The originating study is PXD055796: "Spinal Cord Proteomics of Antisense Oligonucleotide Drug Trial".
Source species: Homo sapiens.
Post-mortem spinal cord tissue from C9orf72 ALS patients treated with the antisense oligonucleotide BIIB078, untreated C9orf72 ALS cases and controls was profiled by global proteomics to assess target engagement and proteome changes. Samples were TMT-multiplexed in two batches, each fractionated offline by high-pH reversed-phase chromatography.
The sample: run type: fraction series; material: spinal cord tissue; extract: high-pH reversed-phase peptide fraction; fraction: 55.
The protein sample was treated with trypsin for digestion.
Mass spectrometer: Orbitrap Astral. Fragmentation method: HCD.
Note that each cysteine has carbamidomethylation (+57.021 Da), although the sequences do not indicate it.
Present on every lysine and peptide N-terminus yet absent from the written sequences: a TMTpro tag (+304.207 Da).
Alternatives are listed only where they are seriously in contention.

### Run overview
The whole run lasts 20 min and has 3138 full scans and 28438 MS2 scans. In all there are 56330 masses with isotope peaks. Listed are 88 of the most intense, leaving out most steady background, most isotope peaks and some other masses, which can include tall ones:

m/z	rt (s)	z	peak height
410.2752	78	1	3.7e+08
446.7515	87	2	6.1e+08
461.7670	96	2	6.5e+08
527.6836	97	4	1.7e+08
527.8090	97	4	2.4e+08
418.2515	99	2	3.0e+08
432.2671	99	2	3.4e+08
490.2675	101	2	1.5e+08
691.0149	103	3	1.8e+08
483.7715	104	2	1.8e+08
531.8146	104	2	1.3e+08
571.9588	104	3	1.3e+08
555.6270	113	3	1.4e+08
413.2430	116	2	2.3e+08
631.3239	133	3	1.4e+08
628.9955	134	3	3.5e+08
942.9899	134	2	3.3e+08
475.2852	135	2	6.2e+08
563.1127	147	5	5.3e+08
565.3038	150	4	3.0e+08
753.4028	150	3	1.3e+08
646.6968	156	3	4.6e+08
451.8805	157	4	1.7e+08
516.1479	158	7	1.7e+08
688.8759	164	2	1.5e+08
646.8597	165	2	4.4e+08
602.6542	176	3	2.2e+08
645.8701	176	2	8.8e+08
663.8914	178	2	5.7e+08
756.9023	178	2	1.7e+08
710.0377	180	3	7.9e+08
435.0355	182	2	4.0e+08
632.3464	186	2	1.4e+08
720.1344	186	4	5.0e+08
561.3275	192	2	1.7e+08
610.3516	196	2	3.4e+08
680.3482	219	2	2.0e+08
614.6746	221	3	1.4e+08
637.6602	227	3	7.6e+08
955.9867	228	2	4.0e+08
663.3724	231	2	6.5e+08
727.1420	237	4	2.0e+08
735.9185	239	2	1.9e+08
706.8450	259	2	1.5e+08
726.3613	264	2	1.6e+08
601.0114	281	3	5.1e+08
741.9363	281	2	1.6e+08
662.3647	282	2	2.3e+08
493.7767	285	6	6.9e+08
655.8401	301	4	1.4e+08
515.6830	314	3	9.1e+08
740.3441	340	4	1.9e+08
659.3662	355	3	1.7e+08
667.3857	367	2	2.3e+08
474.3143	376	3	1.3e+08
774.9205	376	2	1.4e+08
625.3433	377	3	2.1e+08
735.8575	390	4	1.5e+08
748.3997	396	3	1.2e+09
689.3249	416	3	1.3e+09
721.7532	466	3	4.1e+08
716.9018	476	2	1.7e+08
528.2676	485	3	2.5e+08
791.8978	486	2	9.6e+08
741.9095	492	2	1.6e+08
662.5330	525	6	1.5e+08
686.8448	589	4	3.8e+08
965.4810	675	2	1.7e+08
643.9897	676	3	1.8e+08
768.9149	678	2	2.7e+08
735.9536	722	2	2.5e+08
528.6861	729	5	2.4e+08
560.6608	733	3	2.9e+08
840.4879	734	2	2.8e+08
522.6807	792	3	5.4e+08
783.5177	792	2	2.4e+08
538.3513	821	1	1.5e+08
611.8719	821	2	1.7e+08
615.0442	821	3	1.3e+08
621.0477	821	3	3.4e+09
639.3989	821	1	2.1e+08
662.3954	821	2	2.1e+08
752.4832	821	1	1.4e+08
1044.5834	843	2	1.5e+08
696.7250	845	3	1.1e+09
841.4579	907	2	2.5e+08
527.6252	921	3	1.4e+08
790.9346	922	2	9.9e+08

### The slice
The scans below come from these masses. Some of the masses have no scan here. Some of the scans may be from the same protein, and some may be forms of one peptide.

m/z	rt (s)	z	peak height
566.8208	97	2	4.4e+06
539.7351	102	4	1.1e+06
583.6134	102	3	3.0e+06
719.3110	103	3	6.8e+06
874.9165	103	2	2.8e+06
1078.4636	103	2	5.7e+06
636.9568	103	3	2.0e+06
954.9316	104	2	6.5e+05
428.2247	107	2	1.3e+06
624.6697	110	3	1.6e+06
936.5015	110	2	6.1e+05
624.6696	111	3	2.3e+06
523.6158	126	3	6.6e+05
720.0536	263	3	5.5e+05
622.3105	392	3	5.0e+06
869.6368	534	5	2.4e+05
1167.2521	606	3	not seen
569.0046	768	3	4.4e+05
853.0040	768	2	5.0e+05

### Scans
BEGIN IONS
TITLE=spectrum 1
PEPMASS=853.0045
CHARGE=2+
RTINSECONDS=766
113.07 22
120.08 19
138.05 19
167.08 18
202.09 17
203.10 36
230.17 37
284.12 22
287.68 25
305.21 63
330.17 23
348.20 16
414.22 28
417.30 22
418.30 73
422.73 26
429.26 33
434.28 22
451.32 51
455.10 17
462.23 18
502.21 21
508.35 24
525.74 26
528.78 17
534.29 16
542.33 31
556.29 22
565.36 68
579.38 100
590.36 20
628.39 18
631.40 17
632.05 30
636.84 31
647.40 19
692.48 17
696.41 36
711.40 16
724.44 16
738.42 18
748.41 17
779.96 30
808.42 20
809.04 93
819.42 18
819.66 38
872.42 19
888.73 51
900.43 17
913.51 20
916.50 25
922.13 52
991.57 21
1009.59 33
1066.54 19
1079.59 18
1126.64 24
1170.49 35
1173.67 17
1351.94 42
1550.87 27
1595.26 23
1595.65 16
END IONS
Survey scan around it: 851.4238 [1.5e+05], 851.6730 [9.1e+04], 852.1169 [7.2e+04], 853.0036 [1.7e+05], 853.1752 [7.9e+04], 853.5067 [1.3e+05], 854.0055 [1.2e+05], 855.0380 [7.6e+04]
Marked peaks: imm(F) (120.08), tag ion (305.21), b1 (418.30), y1 (451.32), y2 (508.35), b2 (565.36), y3 (579.38), b3 (696.41), b5 (916.50), y7 (1009.59), b7 (1126.64)
Putative IDs:
* LFMYGPLAGK - very strong
Source protein: DmX-like protein 1 (DMXL1, Q9Y485)

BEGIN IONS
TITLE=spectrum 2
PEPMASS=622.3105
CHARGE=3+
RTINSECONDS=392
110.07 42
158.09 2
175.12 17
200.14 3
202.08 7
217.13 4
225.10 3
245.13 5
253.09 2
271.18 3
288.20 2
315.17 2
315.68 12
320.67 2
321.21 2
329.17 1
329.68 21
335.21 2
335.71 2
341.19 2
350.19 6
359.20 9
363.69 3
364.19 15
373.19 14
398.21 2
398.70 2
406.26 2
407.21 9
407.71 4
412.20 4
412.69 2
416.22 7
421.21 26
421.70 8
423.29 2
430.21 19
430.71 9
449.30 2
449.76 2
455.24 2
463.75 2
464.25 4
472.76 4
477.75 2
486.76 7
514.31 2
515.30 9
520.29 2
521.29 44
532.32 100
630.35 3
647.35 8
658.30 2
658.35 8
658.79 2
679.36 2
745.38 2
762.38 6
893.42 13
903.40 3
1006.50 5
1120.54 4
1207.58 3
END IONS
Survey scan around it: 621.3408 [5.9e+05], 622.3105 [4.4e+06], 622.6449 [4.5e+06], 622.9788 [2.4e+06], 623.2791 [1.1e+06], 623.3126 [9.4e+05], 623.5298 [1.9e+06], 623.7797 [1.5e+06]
Marked peaks: imm(H) (110.07), y1-NH3 (158.09), y1 (175.12), int(SN) (202.08), int(PF-CO) (217.13), int(HS) (225.10), int(PF) (245.13), int(N(+0.98)H) (253.09), y2-NH3 (271.18), y2 (288.20), int(SNI) (315.17), b3-H2O++ (320.67), b3++ (329.68), b4-H2O++ (364.19), b4++ (373.19), b1 (406.26), b5-H2O++ (421.21), b5-NH3++ (421.70), b5++ (430.21), b6-H2O++ (477.75), b6++ (486.76), y4-H2O (514.31), y4-NH3 (515.30), b2 (521.29), y4 (532.32), a3 (630.35), y5 (647.35), b9-H2O++ (658.30), b3 (658.35), b9-NH3++ (658.79), b4 (745.38), y6 (762.38), y7 (893.42), y8 (1006.50), y9 (1120.54), y10 (1207.58)
Putative IDs:
* TN(+0.98)HSNIMDDPFIR - very strong
Source protein: COP9 signalosome complex subunit 2 (COPS2, P61201)

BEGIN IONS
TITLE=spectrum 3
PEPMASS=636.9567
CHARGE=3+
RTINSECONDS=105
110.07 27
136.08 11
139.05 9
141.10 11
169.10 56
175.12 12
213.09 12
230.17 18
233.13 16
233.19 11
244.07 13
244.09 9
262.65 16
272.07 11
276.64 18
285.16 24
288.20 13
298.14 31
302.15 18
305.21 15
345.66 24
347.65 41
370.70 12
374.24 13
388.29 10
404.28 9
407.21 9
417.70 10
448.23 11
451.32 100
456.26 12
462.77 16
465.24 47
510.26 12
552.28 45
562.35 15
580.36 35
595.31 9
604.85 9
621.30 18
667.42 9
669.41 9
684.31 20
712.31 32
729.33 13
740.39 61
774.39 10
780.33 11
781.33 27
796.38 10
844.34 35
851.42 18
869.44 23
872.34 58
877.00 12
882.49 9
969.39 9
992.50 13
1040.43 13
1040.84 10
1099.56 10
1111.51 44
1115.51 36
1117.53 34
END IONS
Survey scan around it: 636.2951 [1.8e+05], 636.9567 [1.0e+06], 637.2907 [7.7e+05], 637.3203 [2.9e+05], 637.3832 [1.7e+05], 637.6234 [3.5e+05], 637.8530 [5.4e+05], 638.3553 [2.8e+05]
Marked peaks: int(PAE) (298.14), tag ion (305.21), y3++ (370.70), y1 (451.32), b1 (465.24), y6-H2O++ (510.26), b2 (552.28), y2-H2O (562.35), y2 (580.36), a3 (684.31), b3 (712.31), y3 (740.39), a4 (844.34), y4-H2O (851.42), y4 (869.44), b4 (872.34), b5 (969.39), b6 (1040.43)
Putative IDs:
* CSCCPAECEK - very strong
Source protein: Metallothionein-3 (MT3, P25713)

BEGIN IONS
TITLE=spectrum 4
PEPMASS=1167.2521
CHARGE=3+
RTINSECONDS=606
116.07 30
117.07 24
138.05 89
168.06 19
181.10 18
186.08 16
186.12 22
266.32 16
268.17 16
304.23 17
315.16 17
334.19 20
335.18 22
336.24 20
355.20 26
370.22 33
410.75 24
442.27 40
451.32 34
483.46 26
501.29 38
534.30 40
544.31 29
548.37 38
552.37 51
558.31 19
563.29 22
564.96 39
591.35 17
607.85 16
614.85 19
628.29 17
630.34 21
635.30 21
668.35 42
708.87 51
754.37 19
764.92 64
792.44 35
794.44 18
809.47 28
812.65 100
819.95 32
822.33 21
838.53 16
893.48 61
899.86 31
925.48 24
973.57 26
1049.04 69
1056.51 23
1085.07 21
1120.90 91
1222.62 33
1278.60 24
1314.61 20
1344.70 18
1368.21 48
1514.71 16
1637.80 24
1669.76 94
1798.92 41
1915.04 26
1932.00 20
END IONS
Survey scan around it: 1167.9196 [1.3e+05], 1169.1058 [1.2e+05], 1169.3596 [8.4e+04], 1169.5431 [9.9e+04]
Marked peaks: y2-NH3++ (268.17), int(SNL) (315.16), b4++ (370.22), b5-H2O++ (410.75), b1 (442.27), y1 (451.32), b6++ (501.29), y2 (552.37), b7++ (558.31), b8++ (607.85), b11++ (764.92), y4-H2O (792.44), b12-H2O++ (819.95), b5 (838.53), b13++ (893.48), y5 (925.48), b16-H2O++ (1049.04), y6 (1056.51), b17-NH3++ (1085.07), b19++ (1222.62), y8 (1314.61), y10 (1514.71)
Putative IDs:
* HPVTVYNVSNLQESLEAEEMDEETK - very strong
Source protein: Zinc finger FYVE domain-containing protein 1 (ZFYVE1, Q9HBF4)

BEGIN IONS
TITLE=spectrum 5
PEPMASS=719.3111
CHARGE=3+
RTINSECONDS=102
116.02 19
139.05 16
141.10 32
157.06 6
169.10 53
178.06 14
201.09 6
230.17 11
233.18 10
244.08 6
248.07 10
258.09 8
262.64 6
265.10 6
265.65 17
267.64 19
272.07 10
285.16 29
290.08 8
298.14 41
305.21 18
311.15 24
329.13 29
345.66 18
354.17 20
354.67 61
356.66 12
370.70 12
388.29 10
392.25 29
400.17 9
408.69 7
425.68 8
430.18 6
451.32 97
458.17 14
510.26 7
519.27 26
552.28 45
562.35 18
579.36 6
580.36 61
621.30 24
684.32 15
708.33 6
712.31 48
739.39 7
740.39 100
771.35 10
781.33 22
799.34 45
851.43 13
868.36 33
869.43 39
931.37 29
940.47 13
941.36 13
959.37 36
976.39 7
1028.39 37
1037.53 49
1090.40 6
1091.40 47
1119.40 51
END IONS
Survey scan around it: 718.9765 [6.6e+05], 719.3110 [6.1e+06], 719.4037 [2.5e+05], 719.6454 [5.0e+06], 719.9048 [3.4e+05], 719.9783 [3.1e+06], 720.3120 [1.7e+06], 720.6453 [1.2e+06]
Relative to scan 3, this peptide measures about 247.06 Da heavier. The two peak together, so the shorter may have broken off the longer in the ion source. Shared peaks include that scan's y1, y2, y3, y3++ and y4. Moved by the same mass: that scan's b1 to 712.31 (b3 here), b2 to 799.34 (b4 here), b3 to 959.37 (b5 here), b4 to 1119.40 (b6 here).
Marked peaks: int(PA-CO) (141.10), int(PA) (169.10), int(AE) (201.09), int(CS) (248.07), int(CP) (258.09), int(EC-H2O) (272.07), int(EC) (290.08), int(PAE) (298.14), tag ion (305.21), int(CPA) (329.13), y3++ (370.70), b1 (392.25), y1 (451.32), int(CPAE) (458.17), y6-H2O++ (510.26), y6++ (519.27), b2 (552.28), y2-H2O (562.35), y2 (580.36), a3 (684.32), b3 (712.31), y3 (740.39), a4 (771.35), b4-H2O (781.33), b4 (799.34), y4-H2O (851.43), y4 (869.43), a5 (931.37), y5 (940.47), b5-H2O (941.36), b5 (959.37), y6 (1037.53), a6 (1091.40), b6 (1119.40)
Putative IDs:
* SCCSCCPAECEK - very strong
Source protein: Metallothionein-3 (MT3, P25713)

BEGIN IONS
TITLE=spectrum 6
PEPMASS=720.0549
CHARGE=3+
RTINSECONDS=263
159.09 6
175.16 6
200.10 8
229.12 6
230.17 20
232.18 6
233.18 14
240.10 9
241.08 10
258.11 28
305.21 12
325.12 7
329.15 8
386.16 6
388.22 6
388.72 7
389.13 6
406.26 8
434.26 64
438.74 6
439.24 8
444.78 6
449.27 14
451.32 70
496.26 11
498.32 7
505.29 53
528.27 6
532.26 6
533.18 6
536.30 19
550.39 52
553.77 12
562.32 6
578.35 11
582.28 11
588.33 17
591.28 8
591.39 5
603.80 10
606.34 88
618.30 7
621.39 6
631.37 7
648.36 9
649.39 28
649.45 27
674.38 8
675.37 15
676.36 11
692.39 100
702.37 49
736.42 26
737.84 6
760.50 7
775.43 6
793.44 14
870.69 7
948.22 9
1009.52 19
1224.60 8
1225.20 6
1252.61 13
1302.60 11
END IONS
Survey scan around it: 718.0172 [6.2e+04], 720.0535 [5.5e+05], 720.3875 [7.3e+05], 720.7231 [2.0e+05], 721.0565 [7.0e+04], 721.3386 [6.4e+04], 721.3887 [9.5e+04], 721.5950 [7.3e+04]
Marked peaks: tag ion (305.21), int(AQE) (329.15), int(GAQE) (386.16), int(GTDD) (389.13), y5-H2O++ (444.78), b2 (449.27), y1 (451.32), b3 (536.30), y2 (550.39), a4 (621.39), b4-H2O (631.37), b4 (649.39), y3 (649.45), b5 (736.42), y4-H2O (760.50), b6-H2O (775.43), b6 (793.44), b8 (1009.52), a11 (1224.60), b11 (1252.61)
Putative IDs:
* GSSLSGTDDGAQEVVK - very strong
Source protein: Brefeldin A-inhibited guanine nucleotide-exchange protein 2 (ARFGEF2, Q9Y6D5)

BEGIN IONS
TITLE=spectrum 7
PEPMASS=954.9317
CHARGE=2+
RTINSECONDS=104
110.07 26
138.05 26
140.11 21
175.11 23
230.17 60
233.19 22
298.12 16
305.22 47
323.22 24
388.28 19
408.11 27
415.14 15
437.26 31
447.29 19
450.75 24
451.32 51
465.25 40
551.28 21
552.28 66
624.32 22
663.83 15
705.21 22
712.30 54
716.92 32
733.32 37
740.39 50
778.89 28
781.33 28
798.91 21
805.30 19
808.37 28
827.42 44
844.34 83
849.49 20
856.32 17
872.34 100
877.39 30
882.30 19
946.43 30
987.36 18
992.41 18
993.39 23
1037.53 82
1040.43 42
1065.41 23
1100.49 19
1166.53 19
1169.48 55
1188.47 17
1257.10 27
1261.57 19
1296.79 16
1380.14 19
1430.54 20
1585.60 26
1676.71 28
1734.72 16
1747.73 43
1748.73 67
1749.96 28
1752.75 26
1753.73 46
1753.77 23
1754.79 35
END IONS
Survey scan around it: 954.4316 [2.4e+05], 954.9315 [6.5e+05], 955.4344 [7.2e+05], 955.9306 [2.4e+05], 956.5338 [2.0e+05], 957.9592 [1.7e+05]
The same neutral mass as scan 3, at another charge and at about the same time. The peaks in common include scan 3's b1, b2, b3, b4, b6, y1 and y3.
Marked peaks: tag ion (305.22), y1 (451.32), b1 (465.25), b2 (552.28), b3 (712.30), y3 (740.39), a4 (844.34), b4 (872.34), parent-NH3++ (946.43), y6 (1037.53), b6 (1040.43), b7 (1169.48)
Putative IDs:
* CSCCPAECEK - very strong
Source protein: Metallothionein-3 (MT3, P25713)

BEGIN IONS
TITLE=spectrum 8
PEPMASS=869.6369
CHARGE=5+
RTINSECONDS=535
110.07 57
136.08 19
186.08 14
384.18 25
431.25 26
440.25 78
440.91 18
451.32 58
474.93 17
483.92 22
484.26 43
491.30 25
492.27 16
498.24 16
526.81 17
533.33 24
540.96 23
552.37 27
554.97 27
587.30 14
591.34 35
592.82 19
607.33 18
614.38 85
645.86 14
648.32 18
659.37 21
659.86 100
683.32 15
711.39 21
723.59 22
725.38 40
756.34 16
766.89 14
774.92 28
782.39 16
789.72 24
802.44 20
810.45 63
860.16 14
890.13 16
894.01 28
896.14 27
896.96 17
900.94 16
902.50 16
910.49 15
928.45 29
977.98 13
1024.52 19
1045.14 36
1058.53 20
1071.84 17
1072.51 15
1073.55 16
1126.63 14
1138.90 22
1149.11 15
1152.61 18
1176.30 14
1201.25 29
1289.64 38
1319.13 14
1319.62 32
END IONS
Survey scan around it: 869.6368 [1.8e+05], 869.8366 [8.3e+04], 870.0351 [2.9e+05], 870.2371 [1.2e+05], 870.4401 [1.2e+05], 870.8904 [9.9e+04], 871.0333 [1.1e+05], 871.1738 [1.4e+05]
Marked peaks: imm(H) (110.07), imm(Y) (136.08), b6+++ (440.25), y1 (451.32), b7+++ (483.92), b3++ (491.30), b4++ (526.81), b5++ (591.34), y2 (614.38), b6++ (659.86), b7++ (725.38), b8++ (774.92), y4 (802.44), b9++ (810.45), b14-NH3++ (1073.55), b25+++ (1138.90), y20-NH3++ (1319.13), y20-NH3++ isotope (1319.62)
Putative IDs:
* KEDAEHMVAAQQDTLDADIHIETEDQGMYK - strong
Source protein: Brefeldin A-inhibited guanine nucleotide-exchange protein 2 (ARFGEF2, Q9Y6D5)

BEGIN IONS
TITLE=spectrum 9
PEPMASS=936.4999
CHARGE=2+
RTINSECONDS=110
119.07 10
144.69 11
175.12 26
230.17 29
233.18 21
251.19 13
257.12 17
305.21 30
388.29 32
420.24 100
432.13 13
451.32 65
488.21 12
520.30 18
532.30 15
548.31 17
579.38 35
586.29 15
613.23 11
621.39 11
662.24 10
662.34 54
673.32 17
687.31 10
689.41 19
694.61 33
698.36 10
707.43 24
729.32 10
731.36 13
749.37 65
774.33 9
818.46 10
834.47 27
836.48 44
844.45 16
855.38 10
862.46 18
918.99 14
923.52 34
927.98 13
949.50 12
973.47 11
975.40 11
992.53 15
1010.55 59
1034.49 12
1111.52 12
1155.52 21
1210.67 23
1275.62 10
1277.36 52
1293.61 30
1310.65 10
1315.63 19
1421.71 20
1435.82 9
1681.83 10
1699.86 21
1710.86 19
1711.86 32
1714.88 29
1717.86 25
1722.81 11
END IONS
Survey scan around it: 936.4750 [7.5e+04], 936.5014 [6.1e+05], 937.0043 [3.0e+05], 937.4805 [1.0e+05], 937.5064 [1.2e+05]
Marked peaks: b1 (420.24), y1 (451.32), a2 (520.30), b2 (548.31), y2 (579.38), b3 (662.34), y3 (707.43), b4-H2O (731.36), b4 (749.37), y4-H2O (818.46), a5 (834.47), y4 (836.48), b5-H2O (844.45), b5 (862.46), y5 (923.52), parent-NH3++ (927.98), b6 (949.50), y6-H2O (992.53), y6 (1010.55), y8 (1210.67), b9-H2O (1275.62), b9 (1293.61), b10 (1421.71)
Putative IDs:
* DQNSLSSEQQK - very strong
Source protein: Lysophospholipid acyltransferase 5 (LPCAT3, Q6P1A2)

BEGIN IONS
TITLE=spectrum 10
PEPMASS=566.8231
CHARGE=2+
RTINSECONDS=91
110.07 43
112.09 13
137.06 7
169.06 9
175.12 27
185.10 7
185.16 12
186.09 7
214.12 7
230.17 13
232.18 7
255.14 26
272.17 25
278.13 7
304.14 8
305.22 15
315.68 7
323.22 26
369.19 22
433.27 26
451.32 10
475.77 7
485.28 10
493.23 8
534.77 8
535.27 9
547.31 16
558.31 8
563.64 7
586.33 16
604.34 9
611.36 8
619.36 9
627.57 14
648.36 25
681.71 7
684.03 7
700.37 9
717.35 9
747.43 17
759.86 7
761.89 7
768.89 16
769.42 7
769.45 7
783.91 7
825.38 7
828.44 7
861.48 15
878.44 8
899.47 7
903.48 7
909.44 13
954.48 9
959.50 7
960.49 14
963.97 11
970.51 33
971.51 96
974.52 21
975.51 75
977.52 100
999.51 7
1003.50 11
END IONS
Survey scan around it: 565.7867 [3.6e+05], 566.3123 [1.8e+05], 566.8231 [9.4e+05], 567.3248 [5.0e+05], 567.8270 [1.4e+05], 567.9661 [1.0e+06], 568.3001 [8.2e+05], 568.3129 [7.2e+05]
Marked peaks: imm(R-NH3) (112.09), y1 (175.12), y2-NH3 (255.14), y2 (272.17), tag ion (305.22), y3-NH3 (369.19), b1 (433.27), y4 (485.28), b2 (547.31), parent-NH3++ (558.31), y5 (586.33), b3 (648.36), y6 (700.37), b4 (747.43), b5 (861.48)
Putative IDs:
* QNTVNPR - very strong
Source protein: Elongator complex protein 2 (ELP2, Q6IA86)

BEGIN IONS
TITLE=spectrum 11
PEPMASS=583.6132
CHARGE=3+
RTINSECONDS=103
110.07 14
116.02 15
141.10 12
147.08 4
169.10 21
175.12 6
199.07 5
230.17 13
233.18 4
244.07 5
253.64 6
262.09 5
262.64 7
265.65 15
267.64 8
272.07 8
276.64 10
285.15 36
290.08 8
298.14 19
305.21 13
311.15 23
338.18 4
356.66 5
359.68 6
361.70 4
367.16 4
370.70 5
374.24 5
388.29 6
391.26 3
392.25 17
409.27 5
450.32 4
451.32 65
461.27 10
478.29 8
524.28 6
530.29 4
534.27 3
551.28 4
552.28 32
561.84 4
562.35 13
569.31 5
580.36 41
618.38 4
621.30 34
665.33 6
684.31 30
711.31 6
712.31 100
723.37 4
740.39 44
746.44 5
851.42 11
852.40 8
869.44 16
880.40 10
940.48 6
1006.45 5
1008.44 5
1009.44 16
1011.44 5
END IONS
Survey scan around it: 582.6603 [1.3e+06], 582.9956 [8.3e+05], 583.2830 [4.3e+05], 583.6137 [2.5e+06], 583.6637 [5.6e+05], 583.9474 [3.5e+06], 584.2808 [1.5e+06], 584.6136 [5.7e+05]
Relative to scan 3, this peptide measures about 160.03 Da lighter. The two peak together, so the shorter may have broken off the longer in the ion source. The peaks in common include that scan's y1, y2, y3, y3++ and y4. Shifted by that mass: scan 3's b2 to 392.25 (b1 here), b3 to 552.28 (b2 here), b4 to 712.31 (b3 here), b6 to 880.40 (b5 here).
Marked peaks: int(PA-CO) (141.10), int(PA) (169.10), int(EC-CO) (262.09), int(EC-H2O) (272.07), int(EC) (290.08), int(PAE) (298.14), tag ion (305.21), y3-H2O++ (361.70), y3++ (370.70), b1 (392.25), y1 (451.32), a2 (524.28), b2-H2O (534.27), b2 (552.28), y2-H2O (562.35), y2 (580.36), a3 (684.31), b3 (712.31), y3-NH3 (723.37), y3 (740.39), y4-H2O (851.42), y4-NH3 (852.40), y4 (869.44), b5 (880.40), y5 (940.48), b6 (1009.44)
Putative IDs:
* SCCPAECEK - very strong
Source protein: Metallothionein-3 (MT3, P25713)

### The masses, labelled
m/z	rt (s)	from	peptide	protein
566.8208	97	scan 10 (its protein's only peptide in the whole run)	QNTVNPR	ELP2 (rests on one peptide)
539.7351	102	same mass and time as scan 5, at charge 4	SCCSCCPAECEK	MT3
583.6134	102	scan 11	SCCPAECEK	MT3
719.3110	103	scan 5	SCCSCCPAECEK	MT3
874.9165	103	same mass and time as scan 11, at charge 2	SCCPAECEK	MT3
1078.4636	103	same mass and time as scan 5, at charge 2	SCCSCCPAECEK	MT3
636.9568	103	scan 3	CSCCPAECEK	MT3
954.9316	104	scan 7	CSCCPAECEK	MT3
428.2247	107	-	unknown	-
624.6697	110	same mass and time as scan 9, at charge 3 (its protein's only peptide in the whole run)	DQNSLSSEQQK	LPCAT3 (rests on one peptide)
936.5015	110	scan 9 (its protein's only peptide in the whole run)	DQNSLSSEQQK	LPCAT3 (rests on one peptide)
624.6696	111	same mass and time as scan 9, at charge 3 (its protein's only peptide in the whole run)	DQNSLSSEQQK	LPCAT3 (rests on one peptide)
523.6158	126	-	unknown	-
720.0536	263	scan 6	GSSLSGTDDGAQEVVK	ARFGEF2
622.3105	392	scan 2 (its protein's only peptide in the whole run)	TN(+0.98)HSNIMDDPFIR	COPS2 (rests on one peptide)
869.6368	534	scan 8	KEDAEHMVAAQQDTLDADIHIETEDQGMYK	ARFGEF2
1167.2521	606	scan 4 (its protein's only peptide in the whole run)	HPVTVYNVSNLQESLEAEEMDEETK	ZFYVE1 (rests on one peptide)
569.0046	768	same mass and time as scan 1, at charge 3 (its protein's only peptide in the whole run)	LFMYGPLAGK	DMXL1 (rests on one peptide)
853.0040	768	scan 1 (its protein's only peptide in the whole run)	LFMYGPLAGK	DMXL1 (rests on one peptide)

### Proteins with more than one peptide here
- Scans 3, 5, 7 and 11: 3 peptides of Metallothionein-3 (MT3, P25713). These scans cover residues 33-44 of its 68 residues.
- Scans 6 and 8: 2 peptides of Brefeldin A-inhibited guanine nucleotide-exchange protein 2 (ARFGEF2, Q9Y6D5). These scans cover residues 275-290 and 1575-1604 of its 1785 residues.